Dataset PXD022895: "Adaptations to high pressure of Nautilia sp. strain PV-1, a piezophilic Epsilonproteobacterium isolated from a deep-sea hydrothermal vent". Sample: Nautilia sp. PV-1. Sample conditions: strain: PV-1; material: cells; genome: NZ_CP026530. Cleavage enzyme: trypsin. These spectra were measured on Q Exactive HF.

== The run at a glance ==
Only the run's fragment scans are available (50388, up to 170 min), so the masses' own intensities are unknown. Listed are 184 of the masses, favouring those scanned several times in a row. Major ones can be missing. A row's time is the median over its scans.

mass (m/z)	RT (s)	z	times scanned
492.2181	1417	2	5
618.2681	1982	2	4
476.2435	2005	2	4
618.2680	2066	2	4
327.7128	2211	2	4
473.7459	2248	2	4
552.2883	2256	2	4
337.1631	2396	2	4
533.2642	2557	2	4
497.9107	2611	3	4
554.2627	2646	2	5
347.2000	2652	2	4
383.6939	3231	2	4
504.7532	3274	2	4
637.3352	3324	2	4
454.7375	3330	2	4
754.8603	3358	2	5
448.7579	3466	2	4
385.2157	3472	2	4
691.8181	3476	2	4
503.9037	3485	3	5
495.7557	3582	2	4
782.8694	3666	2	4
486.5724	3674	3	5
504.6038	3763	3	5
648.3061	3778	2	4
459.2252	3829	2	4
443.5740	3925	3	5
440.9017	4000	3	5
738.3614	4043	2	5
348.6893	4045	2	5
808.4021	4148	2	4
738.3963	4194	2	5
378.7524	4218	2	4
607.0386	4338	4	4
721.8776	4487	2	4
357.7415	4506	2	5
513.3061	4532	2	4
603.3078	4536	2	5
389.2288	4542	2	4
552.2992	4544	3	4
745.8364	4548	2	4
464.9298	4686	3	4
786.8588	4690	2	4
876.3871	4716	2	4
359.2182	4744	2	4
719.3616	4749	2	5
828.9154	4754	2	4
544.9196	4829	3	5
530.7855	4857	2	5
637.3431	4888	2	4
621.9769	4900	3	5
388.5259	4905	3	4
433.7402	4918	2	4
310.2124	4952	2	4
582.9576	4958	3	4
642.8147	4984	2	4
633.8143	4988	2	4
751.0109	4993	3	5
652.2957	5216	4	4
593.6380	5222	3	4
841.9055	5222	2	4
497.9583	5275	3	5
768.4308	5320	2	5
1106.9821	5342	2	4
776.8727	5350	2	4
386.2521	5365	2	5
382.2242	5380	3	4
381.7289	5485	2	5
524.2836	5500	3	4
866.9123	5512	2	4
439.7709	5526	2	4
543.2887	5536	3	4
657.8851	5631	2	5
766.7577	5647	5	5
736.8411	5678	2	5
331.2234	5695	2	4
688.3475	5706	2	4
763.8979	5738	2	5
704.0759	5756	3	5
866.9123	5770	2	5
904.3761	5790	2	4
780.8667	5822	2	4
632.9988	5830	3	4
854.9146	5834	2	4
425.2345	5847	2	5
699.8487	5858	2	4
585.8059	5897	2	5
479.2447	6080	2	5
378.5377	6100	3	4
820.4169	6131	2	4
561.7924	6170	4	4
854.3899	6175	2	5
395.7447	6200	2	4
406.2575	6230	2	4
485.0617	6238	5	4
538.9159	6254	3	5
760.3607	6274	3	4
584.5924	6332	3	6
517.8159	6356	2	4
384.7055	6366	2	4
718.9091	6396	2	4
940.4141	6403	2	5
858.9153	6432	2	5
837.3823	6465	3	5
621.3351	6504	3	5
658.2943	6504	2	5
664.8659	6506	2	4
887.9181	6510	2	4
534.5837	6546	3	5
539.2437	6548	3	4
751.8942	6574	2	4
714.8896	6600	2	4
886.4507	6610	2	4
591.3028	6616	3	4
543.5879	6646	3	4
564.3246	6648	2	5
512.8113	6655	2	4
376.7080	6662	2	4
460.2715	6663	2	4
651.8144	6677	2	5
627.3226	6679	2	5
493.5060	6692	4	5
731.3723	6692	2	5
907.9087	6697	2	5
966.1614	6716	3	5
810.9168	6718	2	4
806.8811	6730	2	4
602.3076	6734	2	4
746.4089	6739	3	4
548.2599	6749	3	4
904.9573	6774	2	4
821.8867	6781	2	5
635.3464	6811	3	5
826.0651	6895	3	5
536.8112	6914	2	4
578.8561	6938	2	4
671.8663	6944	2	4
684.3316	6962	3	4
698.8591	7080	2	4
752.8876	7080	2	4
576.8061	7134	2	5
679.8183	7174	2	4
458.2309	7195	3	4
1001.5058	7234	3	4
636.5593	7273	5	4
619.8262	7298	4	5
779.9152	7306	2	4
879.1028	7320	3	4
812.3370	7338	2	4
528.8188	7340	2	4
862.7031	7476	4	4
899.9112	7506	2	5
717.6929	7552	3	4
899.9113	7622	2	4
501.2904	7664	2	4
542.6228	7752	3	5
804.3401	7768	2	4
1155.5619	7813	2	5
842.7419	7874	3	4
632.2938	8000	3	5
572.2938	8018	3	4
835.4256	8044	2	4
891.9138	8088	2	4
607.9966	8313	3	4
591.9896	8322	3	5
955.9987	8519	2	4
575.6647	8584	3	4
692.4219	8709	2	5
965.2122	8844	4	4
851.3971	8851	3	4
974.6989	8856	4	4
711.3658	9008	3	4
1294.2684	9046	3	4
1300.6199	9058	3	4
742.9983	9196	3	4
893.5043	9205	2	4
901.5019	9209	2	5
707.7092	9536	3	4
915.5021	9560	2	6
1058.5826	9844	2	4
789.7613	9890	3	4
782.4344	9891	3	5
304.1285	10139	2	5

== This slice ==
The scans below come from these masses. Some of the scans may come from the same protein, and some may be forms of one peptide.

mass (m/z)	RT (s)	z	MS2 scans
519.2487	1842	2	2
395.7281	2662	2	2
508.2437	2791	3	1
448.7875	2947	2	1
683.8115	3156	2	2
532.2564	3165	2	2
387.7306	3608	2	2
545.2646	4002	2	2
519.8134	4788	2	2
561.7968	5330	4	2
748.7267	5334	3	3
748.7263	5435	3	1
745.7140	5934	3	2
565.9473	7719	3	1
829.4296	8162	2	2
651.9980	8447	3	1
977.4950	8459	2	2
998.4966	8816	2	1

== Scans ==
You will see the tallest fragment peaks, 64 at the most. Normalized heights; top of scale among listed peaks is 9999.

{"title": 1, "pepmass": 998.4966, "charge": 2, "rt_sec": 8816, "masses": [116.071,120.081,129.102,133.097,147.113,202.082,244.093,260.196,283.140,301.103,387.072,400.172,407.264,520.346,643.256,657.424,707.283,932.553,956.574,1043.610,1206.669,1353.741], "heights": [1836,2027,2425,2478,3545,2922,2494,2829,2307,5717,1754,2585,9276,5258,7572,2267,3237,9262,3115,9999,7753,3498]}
Suggested sequence: (ac)-EEVNEFYSGEIGAIVGLK (90%)
Peak identities: y1 147.113 | y2 260.196 | y7 657.424 | y10 956.574 | y11 1043.610 | y12 1206.669 | y13 1353.741 | b2 301.103 | b3 400.172 | b5 643.256 | y1-H2O 129.102 | internal NE 244.093 | immonium F 120.081

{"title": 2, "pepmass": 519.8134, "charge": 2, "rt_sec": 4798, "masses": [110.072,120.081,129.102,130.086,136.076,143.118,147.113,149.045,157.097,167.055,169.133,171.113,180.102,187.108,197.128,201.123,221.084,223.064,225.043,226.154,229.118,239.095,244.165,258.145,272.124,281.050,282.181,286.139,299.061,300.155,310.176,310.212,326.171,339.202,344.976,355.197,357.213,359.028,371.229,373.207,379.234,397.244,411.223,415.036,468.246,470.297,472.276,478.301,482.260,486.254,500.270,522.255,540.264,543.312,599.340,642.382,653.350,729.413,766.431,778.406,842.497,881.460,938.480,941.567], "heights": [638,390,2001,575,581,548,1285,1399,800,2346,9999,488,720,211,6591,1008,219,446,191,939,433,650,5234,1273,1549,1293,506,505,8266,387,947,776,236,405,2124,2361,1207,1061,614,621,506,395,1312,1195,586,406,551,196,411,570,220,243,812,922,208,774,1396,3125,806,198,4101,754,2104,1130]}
Suggested sequence: PVISVAVEPK (99%)
Peak identities: y1 147.113 | y2 244.165 | y3 373.207 | y4 472.276 | y5 543.312 | y6 642.382 | y7 729.413 | y8 842.497 | y9 941.567 | b2 197.128 | b3 310.212 | b4 397.244 | y1-H2O 129.102 | y1-NH3 130.086 | y2-H2O 226.154 | y3-H2O 355.197 | b4-H2O 379.234 | b5-H2O 478.301 | a2 169.133 | internal VA-CO 143.118 | internal VA 171.113 | internal SV 187.108 | internal IS 201.123 | internal VE 229.118 | internal SVA 258.145 | internal AVE 300.155 | internal VEP 326.171 | internal SVAV 357.213 | internal ISVA 371.229

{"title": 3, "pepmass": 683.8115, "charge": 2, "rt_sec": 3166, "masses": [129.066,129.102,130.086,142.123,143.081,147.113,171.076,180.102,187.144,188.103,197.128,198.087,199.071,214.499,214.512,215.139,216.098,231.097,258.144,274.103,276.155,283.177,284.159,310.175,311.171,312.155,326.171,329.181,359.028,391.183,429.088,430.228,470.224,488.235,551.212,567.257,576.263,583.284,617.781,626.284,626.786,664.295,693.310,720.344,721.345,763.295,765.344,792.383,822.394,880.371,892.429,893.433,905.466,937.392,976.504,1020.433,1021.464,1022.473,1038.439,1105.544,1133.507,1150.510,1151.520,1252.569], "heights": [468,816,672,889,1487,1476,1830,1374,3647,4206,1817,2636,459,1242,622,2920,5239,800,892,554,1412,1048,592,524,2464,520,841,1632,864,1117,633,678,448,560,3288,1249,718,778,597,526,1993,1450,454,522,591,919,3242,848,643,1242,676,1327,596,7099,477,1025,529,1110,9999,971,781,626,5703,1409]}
Suggested sequence: NTLTGDTLC(cam)DEK (99%)
Peak identities: y1 147.113 | y2 276.155 | y3 391.183 | y4 551.212 | y5 664.295 | y6 765.344 | y7 880.371 | y8 937.392 | y9 1038.439 | y10 1151.520 | y10^2 576.263 | y11 1252.569 | y11^2 626.786 | b2 216.098 | b3 329.181 | b4 430.228 | y1-H2O 129.102 | y1-NH3 130.086 | y2-H2O 258.144 | y9-H2O 1020.433 | y10-H2O 1133.507 | y10-H2O^2 567.257 | y11-H2O^2 617.781 | b2-H2O 198.087 | b2-NH3 199.071 | b3-H2O 311.171 | b3-NH3 312.155 | b5-NH3 470.224 | a2 188.103 | internal TGD 274.103
Apparently also in the isolation window: ITEEATHSWYK (2+, m/z 682.83): b2 215.139 | y2 310.175 | y4 583.284 | y5 720.344 | y7 892.429 | y9 1150.510

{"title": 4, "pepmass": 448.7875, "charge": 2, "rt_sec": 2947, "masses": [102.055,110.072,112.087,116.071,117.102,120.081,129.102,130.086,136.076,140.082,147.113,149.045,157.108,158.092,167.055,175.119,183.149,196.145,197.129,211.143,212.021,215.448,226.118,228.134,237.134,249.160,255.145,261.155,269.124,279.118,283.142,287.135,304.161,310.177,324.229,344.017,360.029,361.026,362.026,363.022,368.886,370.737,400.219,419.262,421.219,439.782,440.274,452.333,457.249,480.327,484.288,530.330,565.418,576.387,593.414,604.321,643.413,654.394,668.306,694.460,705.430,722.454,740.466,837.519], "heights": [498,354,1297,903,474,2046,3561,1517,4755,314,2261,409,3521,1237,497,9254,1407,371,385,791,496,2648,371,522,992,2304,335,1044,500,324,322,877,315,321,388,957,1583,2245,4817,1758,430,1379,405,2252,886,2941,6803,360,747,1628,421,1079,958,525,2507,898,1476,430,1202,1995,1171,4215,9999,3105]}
Suggested sequence: RPIILER (99%)
Peak identities: y1 175.119 | y2 304.161 | y4 530.330 | y5 643.413 | y6 740.466 | y6^2 370.737 | b4 480.327 | b5 593.414 | b6 722.454 | y1-H2O 157.108 | y1-NH3 158.092 | y2-NH3 287.135 | y3-NH3 400.219 | b2-NH3 237.134 | b5-NH3 576.387 | b6-NH3 705.430 | a4 452.333 | a5 565.418 | a6 694.460 | prec-H2O^2 439.782 | prec-NH3^2 440.274 | internal PI-CO 183.149 | internal PI 211.143 | internal PII 324.229 | immonium E 102.055 | immonium R-NH3 112.087

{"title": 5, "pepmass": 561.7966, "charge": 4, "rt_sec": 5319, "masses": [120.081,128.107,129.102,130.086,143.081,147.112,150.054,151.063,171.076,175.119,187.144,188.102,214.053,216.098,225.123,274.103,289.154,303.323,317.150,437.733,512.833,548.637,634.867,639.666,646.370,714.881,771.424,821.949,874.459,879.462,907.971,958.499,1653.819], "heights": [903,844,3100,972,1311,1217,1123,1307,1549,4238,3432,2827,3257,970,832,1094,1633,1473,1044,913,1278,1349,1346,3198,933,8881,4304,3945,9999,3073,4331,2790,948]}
Suggested sequence: NTLTGDTLC(cam)DEKRPIILER (99%)
Peak identities: y1 175.119 | y8^2 512.833 | y10^2 634.867 | y11^2 714.881 | y12^2 771.424 | y13^2 821.949 | y14^2 879.462 | y15^2 907.971 | y16^2 958.499 | b2 216.098 | a2 188.102 | internal TGD 274.103

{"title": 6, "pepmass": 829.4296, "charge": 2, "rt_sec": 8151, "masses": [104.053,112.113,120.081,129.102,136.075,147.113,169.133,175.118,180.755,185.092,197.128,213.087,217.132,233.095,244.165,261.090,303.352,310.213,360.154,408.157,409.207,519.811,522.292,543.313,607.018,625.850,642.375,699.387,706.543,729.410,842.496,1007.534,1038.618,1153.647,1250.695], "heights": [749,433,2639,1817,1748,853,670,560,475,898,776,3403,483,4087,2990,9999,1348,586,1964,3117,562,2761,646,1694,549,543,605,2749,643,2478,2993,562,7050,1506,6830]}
Against scan 2, this peptide measures about 619.23 Da heavier. Recurring here: that scan's y1, y2, y5, y6, y7 and y8.
Suggested sequence: MEFPDPVISVAVEPK (99%)
Peak identities: y1 147.113 | y2 244.165 | y5 543.313 | y6 642.375 | y7 729.410 | y8 842.496 | y10 1038.618 | y10^2 519.811 | y11 1153.647 | y12 1250.695 | y12^2 625.850 | y13^2 699.387 | b2 261.090 | b3 408.157 | y1-H2O 129.102 | a2 233.095 | internal PV-CO 169.133 | internal PD-CO 185.092 | internal PV 197.128 | internal PD 213.087 | internal PVI 310.213 | internal FPD 360.154 | internal PDPV 409.207 | internal PDPVI 522.292 | immonium M 104.053 | immonium F 120.081

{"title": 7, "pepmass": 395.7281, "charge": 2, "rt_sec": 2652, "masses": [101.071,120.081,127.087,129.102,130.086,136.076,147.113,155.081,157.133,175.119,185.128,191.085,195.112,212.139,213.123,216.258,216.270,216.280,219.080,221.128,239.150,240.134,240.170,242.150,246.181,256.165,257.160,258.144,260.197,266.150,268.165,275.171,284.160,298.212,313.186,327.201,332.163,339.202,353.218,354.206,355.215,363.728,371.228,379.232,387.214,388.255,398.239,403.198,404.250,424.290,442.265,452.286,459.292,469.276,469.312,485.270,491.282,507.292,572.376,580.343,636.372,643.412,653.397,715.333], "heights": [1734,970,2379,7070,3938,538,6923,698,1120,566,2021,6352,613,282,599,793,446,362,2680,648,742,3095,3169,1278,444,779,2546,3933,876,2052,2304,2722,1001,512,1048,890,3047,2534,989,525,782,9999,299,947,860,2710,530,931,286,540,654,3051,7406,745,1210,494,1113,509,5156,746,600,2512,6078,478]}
Suggested sequence: M(ox)AIALQK (99%)
Peak identities: y1 147.113 | y2 275.171 | y3 388.255 | y4 459.292 | y5 572.376 | y6 643.412 | b2 219.080 | b3 332.163 | b4 403.198 | y1-H2O 129.102 | y1-NH3 130.086 | y2-H2O 257.160 | y2-NH3 258.144 | y3-NH3 371.228 | y4-NH3 442.265 | b2-CH4SO 155.081 | b3-CH4SO 268.165 | b4-CH4SO 339.202 | b5-CH4SO 452.286 | b6-CH4SO 580.343 | a2 191.085 | prec-CH4SO^2 363.728 | prec-NH3^2 387.214 | internal AI-CO 157.133 | internal AI 185.128 | internal LQ 242.150 | internal AIA 256.165 | internal IAL 298.212 | internal ALQ 313.186 | immonium Q 101.071

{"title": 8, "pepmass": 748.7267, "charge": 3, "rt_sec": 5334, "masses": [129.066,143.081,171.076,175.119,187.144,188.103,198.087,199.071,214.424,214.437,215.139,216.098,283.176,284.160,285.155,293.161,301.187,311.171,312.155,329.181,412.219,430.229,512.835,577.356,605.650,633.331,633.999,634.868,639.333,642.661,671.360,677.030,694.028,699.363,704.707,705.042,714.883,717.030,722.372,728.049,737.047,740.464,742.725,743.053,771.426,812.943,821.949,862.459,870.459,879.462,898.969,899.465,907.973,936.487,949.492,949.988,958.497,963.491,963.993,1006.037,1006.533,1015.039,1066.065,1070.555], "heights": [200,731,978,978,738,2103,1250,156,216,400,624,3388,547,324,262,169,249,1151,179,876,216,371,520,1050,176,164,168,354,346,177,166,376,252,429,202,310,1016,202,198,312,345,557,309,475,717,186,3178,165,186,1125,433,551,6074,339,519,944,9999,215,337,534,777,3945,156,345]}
The same neutral mass as scan 5, at another charge and at about the same time. Recurring here: scan 5's y8^2, y10^2, y11^2, y12^2, y13^2, y14^2, y15^2 and y16^2.
Suggested sequence: NTLTGDTLC(cam)DEKRPIILER (99%)
Peak identities: y1 175.119 | y6 740.464 | y8^2 512.835 | y9^2 577.356 | y10^2 634.868 | y11^2 714.883 | y12^2 771.426 | y13^2 821.949 | y14^2 879.462 | y15^2 907.973 | y16^2 958.497 | y16^3 639.333 | y17^2 1015.039 | y17^3 677.030 | b2 216.098 | b3 329.181 | b4 430.229 | y13-H2O^2 812.943 | y14-H2O^2 870.459 | y15-H2O^2 898.969 | y15-NH3^2 899.465 | y16-H2O^2 949.492 | y16-NH3^2 949.988 | y17-H2O^2 1006.037 | y17-NH3^2 1006.533 | b2-H2O 198.087 | b2-NH3 199.071 | b3-H2O 311.171 | b3-NH3 312.155 | b4-H2O 412.219 | a2 188.103 | a3 301.187 | prec-H2O^3 742.725 | prec-NH3^3 743.053 | internal TL-CO 187.144 | internal TL 215.139

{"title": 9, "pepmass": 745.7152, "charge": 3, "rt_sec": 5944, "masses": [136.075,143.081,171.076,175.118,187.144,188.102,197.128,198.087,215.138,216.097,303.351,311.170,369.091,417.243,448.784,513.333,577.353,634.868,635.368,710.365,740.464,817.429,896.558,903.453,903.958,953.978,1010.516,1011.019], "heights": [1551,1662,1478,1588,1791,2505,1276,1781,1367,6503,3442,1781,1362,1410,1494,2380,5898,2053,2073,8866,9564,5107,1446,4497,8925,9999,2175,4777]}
Relative to scan 5, this peptide measures about 9.03 Da lighter. Shared peaks include that scan's b2, y1 and y10^2. Moved by the same mass, divided by the ion's charge: that scan's y11^2 to 710.365, y13^2 to 817.429, y15^2 to 903.453, y16^2 to 953.978.
Suggested sequence: NTLTGDTLC(triox)DEKRPIILER (90%)
Peak identities: y1 175.118 | y3 417.243 | y6 740.464 | y7 896.558 | y7^2 448.784 | y9^2 577.353 | y10^2 634.868 | y11^2 710.365 | y13^2 817.429 | y15^2 903.453 | y16^2 953.978 | y17^2 1010.516 | b2 216.097 | b2-H2O 198.087 | b3-H2O 311.170 | a2 188.102 | internal TL-CO 187.144 | internal TL-H2O 197.128 | internal TL 215.138 | y10^2 13C 635.368 | y15^2 13C 903.958 | y17^2 13C 1011.019

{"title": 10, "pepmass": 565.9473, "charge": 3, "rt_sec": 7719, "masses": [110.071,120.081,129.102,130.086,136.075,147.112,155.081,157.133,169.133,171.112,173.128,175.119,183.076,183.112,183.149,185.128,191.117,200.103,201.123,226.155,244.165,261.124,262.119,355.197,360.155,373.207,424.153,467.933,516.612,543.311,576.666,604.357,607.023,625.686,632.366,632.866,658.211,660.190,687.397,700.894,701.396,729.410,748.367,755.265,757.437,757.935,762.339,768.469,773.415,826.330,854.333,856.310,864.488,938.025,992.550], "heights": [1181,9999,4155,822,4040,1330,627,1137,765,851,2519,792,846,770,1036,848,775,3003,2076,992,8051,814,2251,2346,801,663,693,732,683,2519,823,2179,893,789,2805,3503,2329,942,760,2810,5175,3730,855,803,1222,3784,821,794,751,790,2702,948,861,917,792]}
Relative to scan 6, this peptide measures about 37.98 Da heavier. The peaks in common include that scan's y1, y2, y5 and y7.
Suggested sequence: M(ox)EFPDPVISVAVEPK with a sodium ion in place of a proton (+21.982 Da); the site is not settled (90%)
Peak identities: y1 147.112 | y2 244.165 | y3 373.207 | y5 543.311 | y7 729.410 | b3 424.153 | b5 658.211 | b6 755.265 | b7 854.333 | y1-H2O 129.102 | y1-NH3 130.086 | y2-H2O 226.155 | y3-H2O 355.197 | b3-CH4SO 360.155 | immonium F 120.081

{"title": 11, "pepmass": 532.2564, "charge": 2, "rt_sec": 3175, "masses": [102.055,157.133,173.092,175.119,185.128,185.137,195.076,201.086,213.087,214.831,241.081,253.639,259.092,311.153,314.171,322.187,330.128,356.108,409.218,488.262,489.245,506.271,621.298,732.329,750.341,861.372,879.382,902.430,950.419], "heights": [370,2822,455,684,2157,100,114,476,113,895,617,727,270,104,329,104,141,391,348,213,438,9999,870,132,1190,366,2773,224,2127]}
Suggested sequence: LAEEDPSFR (99%)
Peak identities: y1 175.119 | y2 322.187 | y3 409.218 | y4 506.271 | y4^2 253.639 | y5 621.298 | y5^2 311.153 | y6 750.341 | y7 879.382 | y8 950.419 | b2 185.128 | b3 314.171 | y4-H2O 488.262 | y4-NH3 489.245 | y6-H2O 732.329 | y7-H2O 861.372 | a2 157.133 | internal AE-CO 173.092 | internal AE 201.086 | internal DP 213.087 | internal EE-H2O 241.081 | internal EE 259.092 | internal AEE 330.128 | immonium E 102.055

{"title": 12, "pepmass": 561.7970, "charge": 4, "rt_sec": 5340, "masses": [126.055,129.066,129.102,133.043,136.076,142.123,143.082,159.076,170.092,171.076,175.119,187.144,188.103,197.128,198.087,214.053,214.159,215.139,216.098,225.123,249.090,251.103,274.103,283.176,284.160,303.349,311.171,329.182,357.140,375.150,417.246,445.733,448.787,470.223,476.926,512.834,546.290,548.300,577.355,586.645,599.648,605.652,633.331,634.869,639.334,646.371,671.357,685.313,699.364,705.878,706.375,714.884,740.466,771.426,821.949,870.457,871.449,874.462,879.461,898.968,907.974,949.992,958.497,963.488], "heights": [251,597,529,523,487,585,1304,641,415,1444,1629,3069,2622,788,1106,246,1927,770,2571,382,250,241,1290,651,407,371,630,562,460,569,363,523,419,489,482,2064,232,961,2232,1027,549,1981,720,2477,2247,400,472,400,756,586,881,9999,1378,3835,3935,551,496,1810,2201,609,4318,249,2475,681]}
The same neutral mass as scan 8, in a different charge state and at about the same time. Recurring here: that scan's y10^2, y11^2, y12^2, y13^2, y14^2, y15^2, y16^2 and y16^3.
Suggested sequence: NTLTGDTLC(cam)DEKRPIILER (99%)
Peak identities: y1 175.119 | y3 417.246 | y6 740.466 | y7^2 448.787 | y8^2 512.834 | y9^2 577.355 | y10^2 634.869 | y11^2 714.884 | y11^3 476.926 | y12^2 771.426 | y13^2 821.949 | y13^3 548.300 | y14^2 879.461 | y14^3 586.645 | y15^2 907.974 | y15^3 605.652 | y16^2 958.497 | y16^3 639.334 | b2 216.098 | b3 329.182 | y11-H2O^2 705.878 | y11-NH3^2 706.375 | y14-H2O^2 870.457 | y15-H2O^2 898.968 | y16-NH3^2 949.992 | b2-H2O 198.087 | b3-H2O 311.171 | b5-NH3 470.223 | b7-H2O 685.313 | a2 188.103 | internal TG 159.076 | internal TL-CO 187.144 | internal TL-H2O 197.128 | internal TL 215.139 | internal TGD 274.103 | internal TGDT 375.150 | immonium C(cam) 133.043

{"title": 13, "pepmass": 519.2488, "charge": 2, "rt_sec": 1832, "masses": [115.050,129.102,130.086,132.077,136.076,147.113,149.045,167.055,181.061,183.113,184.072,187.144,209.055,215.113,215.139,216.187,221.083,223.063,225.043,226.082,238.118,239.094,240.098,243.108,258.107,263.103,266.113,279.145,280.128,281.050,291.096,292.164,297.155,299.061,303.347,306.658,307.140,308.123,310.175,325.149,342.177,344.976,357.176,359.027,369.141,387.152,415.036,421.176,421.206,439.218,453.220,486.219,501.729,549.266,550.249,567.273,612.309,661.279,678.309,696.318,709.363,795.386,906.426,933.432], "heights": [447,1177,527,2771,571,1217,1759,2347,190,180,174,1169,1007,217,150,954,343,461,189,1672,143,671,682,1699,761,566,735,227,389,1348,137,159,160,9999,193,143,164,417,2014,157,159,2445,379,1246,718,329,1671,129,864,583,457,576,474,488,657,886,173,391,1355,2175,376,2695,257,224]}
Suggested sequence: NQVEQEYK (99%)
Peak identities: y1 147.113 | y2 310.175 | y3 439.218 | y4 567.273 | y5 696.318 | y6 795.386 | b2 243.108 | b3 342.177 | y1-H2O 129.102 | y1-NH3 130.086 | y2-H2O 292.164 | y3-H2O 421.206 | y4-H2O 549.266 | y4-NH3 550.249 | y5-H2O 678.309 | y7-NH3 906.426 | y7-H2O^2 453.220 | b2-NH3 226.082 | b3-NH3 325.149 | a2 215.113 | internal QVE 357.176 | internal EQE-H2O 369.141 | internal EQE 387.152 | internal VEQE 486.219 | immonium Y 136.076

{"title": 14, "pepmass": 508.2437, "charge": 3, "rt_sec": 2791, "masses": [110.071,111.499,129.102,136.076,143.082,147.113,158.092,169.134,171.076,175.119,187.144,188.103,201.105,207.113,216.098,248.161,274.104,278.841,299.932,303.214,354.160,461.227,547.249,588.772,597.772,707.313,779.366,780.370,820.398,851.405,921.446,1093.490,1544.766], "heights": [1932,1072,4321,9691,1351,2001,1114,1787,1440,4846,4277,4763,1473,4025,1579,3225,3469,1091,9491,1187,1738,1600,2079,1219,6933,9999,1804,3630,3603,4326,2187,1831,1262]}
Compared with scan 3, this peptide measures about 156.10 Da heavier. Recurring here: scan 3's b2. Moved by the same mass: that scan's y1 to 303.214 (y2 here), y4 to 707.313 (y5 here), y5 to 820.398 (y6 here), y6 to 921.446 (y7 here), y8 to 1093.490 (y9 here).
Suggested sequence: NTLTGDTLC(cam)DEKR (99%)
Peak identities: y1 175.119 | y2 303.214 | y5 707.313 | y5^2 354.160 | y6 820.398 | y7 921.446 | y7^2 461.227 | y9 1093.490 | y9^2 547.249 | y10^2 597.772 | b2 216.098 | y1-NH3 158.092 | y10-H2O^2 588.772 | a2 188.103 | internal TGD 274.104

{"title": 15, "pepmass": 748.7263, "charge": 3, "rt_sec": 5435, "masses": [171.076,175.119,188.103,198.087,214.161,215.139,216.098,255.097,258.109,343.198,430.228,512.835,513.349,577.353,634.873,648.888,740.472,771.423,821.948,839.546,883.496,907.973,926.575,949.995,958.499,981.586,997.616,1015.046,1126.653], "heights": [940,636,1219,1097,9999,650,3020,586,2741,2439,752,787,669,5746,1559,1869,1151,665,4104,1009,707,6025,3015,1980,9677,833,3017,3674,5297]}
The same neutral mass as scan 5, at another charge, but 2 min later. The peaks in common include that scan's b2, y1, y8^2, y10^2, y12^2, y13^2, y15^2 and y16^2.
Suggested sequence: NTLTGDTLC(cam)DEKRPIILER (99%)
Peak identities: y1 175.119 | y6 740.472 | y8^2 512.835 | y9^2 577.353 | y10^2 634.873 | y12^2 771.423 | y13^2 821.948 | y15^2 907.973 | y16^2 958.499 | y17^2 1015.046 | b2 216.098 | b4 430.228 | y16-NH3^2 949.995 | b2-H2O 198.087 | a2 188.103 | internal TL 215.139
Apparently also in the isolation window: AEGIEASVNIIRPK (2+, m/z 748.93): b3 258.109 | y4 513.349 | y7 839.546 | y8 926.575 | y9 997.616 | y10 1126.653

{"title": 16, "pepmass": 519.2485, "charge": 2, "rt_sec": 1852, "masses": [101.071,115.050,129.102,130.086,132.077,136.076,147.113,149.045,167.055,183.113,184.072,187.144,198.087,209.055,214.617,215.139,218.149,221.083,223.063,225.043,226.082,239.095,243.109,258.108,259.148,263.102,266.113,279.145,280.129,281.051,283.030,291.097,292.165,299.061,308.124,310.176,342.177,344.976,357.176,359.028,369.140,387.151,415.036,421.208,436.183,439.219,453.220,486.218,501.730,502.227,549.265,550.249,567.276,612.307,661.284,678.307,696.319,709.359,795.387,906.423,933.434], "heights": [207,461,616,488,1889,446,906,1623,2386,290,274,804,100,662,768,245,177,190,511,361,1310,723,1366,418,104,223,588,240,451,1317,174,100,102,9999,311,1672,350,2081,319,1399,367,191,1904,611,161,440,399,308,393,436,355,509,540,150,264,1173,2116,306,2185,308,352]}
Same precursor as scan 13 and at about the same time. Recurring here: that scan's b2, b3, y1, y2, y3, y4, y5 and y6.
Suggested sequence: NQVEQEYK (99%)
Peak identities: y1 147.113 | y2 310.176 | y3 439.219 | y4 567.276 | y5 696.319 | y6 795.387 | b2 243.109 | b3 342.177 | y1-H2O 129.102 | y1-NH3 130.086 | y2-H2O 292.165 | y3-H2O 421.208 | y4-H2O 549.265 | y4-NH3 550.249 | y5-H2O 678.307 | y7-NH3 906.423 | y7-H2O^2 453.220 | b2-NH3 226.082 | internal QVE 357.176 | internal EQE-H2O 369.140 | internal EQE 387.151 | internal VEQE 486.218 | immonium Q 101.071 | immonium Y 136.076

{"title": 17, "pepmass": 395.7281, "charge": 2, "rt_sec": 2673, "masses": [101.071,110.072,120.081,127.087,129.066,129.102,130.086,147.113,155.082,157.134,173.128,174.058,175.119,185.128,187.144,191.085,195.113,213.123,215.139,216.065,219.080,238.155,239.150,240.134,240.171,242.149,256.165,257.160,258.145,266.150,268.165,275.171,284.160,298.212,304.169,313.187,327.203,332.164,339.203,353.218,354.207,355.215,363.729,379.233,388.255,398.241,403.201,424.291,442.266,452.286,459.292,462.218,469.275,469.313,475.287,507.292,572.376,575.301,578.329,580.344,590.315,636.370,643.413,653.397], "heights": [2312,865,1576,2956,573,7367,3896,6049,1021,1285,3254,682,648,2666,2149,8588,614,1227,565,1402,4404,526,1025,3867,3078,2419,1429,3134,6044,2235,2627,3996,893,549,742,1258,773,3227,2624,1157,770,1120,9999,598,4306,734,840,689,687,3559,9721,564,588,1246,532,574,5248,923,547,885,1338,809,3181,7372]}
Same precursor as scan 7 and at about the same time. Shared peaks include scan 7's b3, b4, y1, y2, y3, y4, y5 and y6.
Suggested sequence: M(ox)AIALQK (99%)
Peak identities: y1 147.113 | y2 275.171 | y3 388.255 | y4 459.292 | y5 572.376 | y6 643.413 | b2 219.080 | b3 332.164 | b4 403.201 | y1-H2O 129.102 | y1-NH3 130.086 | y2-H2O 257.160 | y2-NH3 258.145 | y4-NH3 442.266 | b2-CH4SO 155.082 | b3-CH4SO 268.165 | b4-CH4SO 339.203 | b5-CH4SO 452.286 | b6-CH4SO 580.344 | a2 191.085 | a3 304.169 | prec-CH4SO^2 363.729 | internal AIA 256.165 | internal IAL 298.212 | internal ALQ 313.187 | immonium Q 101.071

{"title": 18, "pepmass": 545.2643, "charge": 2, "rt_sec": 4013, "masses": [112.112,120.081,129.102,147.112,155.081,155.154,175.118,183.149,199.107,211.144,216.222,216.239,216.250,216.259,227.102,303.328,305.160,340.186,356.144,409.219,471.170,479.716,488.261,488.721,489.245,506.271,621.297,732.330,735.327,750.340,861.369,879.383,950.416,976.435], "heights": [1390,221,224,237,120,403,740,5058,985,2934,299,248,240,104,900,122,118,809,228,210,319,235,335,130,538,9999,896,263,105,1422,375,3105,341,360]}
Compared with scan 11, the neutral mass is about 26.02 Da heavier. Shared peaks include that scan's y1, y3, y4, y5, y6, y7 and y8. Moved by the same mass: that scan's b2 to 211.144, b3 to 340.186.
Suggested sequence: (+26)-LAEEDPSFR (70%); alternatively anything else (30%)
Peak identities: y1 175.118 | y3 409.219 | y4 506.271 | y5 621.297 | y6 750.340 | y7 879.383 | y8 950.416 | b2 211.144 | b3 340.186 | y2-NH3 305.160 | y4-H2O 488.261 | y4-NH3 489.245 | y6-H2O 732.330 | y7-H2O 861.369 | a1 112.112 | a2 183.149 | internal EEDP 471.170 | immonium F 120.081

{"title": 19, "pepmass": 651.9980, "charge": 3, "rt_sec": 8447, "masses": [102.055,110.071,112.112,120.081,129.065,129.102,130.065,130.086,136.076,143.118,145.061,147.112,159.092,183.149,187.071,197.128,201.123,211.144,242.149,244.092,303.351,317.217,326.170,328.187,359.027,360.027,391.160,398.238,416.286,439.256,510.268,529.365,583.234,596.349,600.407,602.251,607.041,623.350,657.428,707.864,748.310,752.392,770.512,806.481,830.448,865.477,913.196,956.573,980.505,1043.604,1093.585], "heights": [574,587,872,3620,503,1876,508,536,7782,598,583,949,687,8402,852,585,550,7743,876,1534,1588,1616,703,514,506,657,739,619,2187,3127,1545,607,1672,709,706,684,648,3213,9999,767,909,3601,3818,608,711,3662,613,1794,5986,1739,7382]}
Compared with scan 1, this peptide measures about 42.01 Da lighter. Shared peaks include that scan's y1, y7, y10 and y11.
Suggested sequence: EEVNEFYSGEIGAIVGLK (99%)
Peak identities: y1 147.112 | y3 317.217 | y4 416.286 | y5 529.365 | y6 600.407 | y7 657.428 | y8 770.512 | y10 956.573 | y11 1043.604 | b6 748.310 | y1-H2O 129.102 | y1-NH3 130.086 | b5-H2O 583.234 | a1 102.055 | internal IGA 242.149 | internal NEF 391.160 | immonium F 120.081 | immonium Y 136.076

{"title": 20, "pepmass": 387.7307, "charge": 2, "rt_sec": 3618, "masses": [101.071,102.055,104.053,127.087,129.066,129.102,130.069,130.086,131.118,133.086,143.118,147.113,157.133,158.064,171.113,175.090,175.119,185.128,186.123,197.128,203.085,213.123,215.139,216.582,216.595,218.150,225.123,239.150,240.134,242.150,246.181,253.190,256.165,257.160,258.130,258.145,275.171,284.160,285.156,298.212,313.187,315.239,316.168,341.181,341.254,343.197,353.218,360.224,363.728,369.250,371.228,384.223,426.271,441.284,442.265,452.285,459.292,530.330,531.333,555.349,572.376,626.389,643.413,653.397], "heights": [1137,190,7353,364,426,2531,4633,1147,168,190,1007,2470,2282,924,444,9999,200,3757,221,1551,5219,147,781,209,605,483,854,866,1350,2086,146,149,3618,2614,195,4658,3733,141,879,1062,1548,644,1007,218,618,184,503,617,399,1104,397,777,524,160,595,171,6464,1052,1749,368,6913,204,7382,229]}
Against scan 7, this peptide measures about 15.99 Da lighter. Recurring here: that scan's y1, y2, y4, y5 and y6. Shifted by that mass: scan 7's b2 to 203.085, b3 to 316.168.
Suggested sequence: MAIALQK (95%)
Peak identities: y1 147.113 | y2 275.171 | y4 459.292 | y5 572.376 | y6 643.413 | b2 203.085 | b3 316.168 | y1-H2O 129.102 | y1-NH3 130.086 | y2-H2O 257.160 | y2-NH3 258.145 | y3-NH3 371.228 | y4-H2O 441.284 | y4-NH3 442.265 | y5-NH3 555.349 | y6-NH3 626.389 | a2 175.090 | internal AI-CO 157.133 | internal AI 185.128 | internal LQ 242.150 | internal AIA 256.165 | internal IAL 298.212 | internal ALQ 313.187 | internal AIAL 369.250 | internal IALQ 426.271 | immonium Q 101.071 | immonium M 104.053

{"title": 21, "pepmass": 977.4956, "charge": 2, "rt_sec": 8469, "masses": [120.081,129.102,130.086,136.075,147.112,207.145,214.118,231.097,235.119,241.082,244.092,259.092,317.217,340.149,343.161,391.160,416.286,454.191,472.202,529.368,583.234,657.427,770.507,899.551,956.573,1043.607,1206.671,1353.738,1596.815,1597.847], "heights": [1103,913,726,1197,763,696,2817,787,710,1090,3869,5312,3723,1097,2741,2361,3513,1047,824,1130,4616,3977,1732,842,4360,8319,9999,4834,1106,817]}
Same neutral mass as scan 19, at another charge and at about the same time. Shared peaks include scan 19's y1, y3, y4, y5, y7, y8, y10 and y11.
Suggested sequence: EEVNEFYSGEIGAIVGLK (99%)
Peak identities: y1 147.112 | y3 317.217 | y4 416.286 | y5 529.368 | y7 657.427 | y8 770.507 | y9 899.551 | y10 956.573 | y11 1043.607 | y12 1206.671 | y13 1353.738 | y15 1596.815 | b2 259.092 | b4 472.202 | y1-H2O 129.102 | y1-NH3 130.086 | b2-H2O 241.082 | b3-H2O 340.149 | b4-H2O 454.191 | b5-H2O 583.234 | a2 231.097 | internal VN 214.118 | internal NE 244.092 | internal EVN 343.161 | internal NEF 391.160 | immonium F 120.081 | immonium Y 136.075

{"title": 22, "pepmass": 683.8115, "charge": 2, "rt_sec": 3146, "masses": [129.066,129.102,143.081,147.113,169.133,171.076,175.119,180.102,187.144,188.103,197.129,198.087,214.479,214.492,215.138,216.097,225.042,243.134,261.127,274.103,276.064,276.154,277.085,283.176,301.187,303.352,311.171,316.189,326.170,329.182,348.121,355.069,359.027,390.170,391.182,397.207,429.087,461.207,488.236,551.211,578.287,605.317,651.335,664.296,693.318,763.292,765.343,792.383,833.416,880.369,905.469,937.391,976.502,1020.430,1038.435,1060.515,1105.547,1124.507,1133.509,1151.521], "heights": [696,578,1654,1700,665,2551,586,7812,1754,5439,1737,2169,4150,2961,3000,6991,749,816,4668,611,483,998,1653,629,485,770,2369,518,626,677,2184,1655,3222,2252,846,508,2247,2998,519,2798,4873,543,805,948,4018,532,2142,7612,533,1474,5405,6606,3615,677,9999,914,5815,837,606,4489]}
Same precursor as scan 3 and at about the same time. The peaks in common include that scan's y3, y4, y5, y6, y7, y8, y9 and y10.
Suggested sequence: NTLTGDTLC(cam)DEK (99%)
Peak identities: y1 147.113 | y2 276.154 | y3 391.182 | y4 551.211 | y5 664.296 | y6 765.343 | y7 880.369 | y8 937.391 | y9 1038.435 | y10 1151.521 | b2 216.097 | b3 329.182 | y1-H2O 129.102 | y9-H2O 1020.430 | y10-H2O 1133.509 | b2-H2O 198.087 | b3-H2O 311.171 | a2 188.103 | a3 301.187 | internal TGD 274.103 | internal TLT 316.189
Apparently also in the isolation window: LM(ox)EAIVDSNTTR (2+, m/z 683.34): y1 175.119 | b2 261.127 | b3 390.170 | b4 461.207 | y5 578.287 | y6 693.318 | y7 792.383 | y8 905.469 | y9 976.502 | y10 1105.547

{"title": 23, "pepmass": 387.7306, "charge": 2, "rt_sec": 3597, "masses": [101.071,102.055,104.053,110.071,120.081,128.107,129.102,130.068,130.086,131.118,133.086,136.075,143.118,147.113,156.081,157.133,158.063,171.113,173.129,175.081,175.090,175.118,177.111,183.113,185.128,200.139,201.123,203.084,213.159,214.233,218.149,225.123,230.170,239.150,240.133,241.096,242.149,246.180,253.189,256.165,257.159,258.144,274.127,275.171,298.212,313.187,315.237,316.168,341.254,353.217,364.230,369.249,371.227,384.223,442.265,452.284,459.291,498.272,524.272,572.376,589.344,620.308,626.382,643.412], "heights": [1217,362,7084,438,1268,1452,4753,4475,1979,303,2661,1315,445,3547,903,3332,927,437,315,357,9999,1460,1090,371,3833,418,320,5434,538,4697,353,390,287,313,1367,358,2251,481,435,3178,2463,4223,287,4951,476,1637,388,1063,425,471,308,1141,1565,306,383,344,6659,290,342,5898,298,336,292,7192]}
The same precursor as scan 20 and at about the same time. Recurring here: that scan's b2, b3, y1, y2, y4, y5 and y6.
Suggested sequence: MAIALQK (95%)
Peak identities: y1 147.113 | y2 275.171 | y4 459.291 | y5 572.376 | y6 643.412 | b2 203.084 | b3 316.168 | y1-H2O 129.102 | y1-NH3 130.086 | y2-H2O 257.159 | y2-NH3 258.144 | y3-NH3 371.227 | y4-NH3 442.265 | y6-NH3 626.382 | a2 175.090 | internal AI-CO 157.133 | internal AI 185.128 | internal LQ 242.149 | internal AIA 256.165 | internal IAL 298.212 | internal ALQ 313.187 | internal AIAL 369.249 | immonium Q 101.071 | immonium M 104.053

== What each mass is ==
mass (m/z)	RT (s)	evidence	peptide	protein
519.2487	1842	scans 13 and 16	NQVEQEYK	fusA
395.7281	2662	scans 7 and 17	M(ox)AIALQK	fusA
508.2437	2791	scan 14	NTLTGDTLC(cam)DEKR	fusA
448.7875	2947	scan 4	RPIILER	fusA
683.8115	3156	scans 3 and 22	NTLTGDTLC(cam)DEK	fusA
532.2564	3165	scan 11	LAEEDPSFR	fusA
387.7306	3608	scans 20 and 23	MAIALQK	fusA
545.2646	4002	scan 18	(+26)-LAEEDPSFR (uncertain)	fusA, if the peptide is right
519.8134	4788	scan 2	PVISVAVEPK	fusA
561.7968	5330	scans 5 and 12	NTLTGDTLC(cam)DEKRPIILER	fusA
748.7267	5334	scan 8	NTLTGDTLC(cam)DEKRPIILER	fusA
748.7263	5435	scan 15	NTLTGDTLC(cam)DEKRPIILER	fusA
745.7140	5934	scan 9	NTLTGDTLC(triox)DEKRPIILER	fusA
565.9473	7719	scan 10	M(ox)EFPDPVISVAVEPK and a sodium ion in place of a proton (+21.982 Da), position not fixed by the fragments	fusA
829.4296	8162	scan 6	MEFPDPVISVAVEPK	fusA
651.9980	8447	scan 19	EEVNEFYSGEIGAIVGLK	fusA
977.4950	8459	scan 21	EEVNEFYSGEIGAIVGLK	fusA
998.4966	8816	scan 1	(ac)-EEVNEFYSGEIGAIVGLK	fusA

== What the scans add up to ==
- Scans 1, 2, 3, 4, 5, 6, 7, 8, 9, 10, 11, 12, 13, 14, 15, 16, 17, 19, 20, 21, 22 and 23: 10 peptides of Elongation factor G (fusA, B9L7K0, Nautilia profundicola). These scans cover residues 365-416, 424-439 and 489-496 of its 693 residues. Scan 18 may belong here too.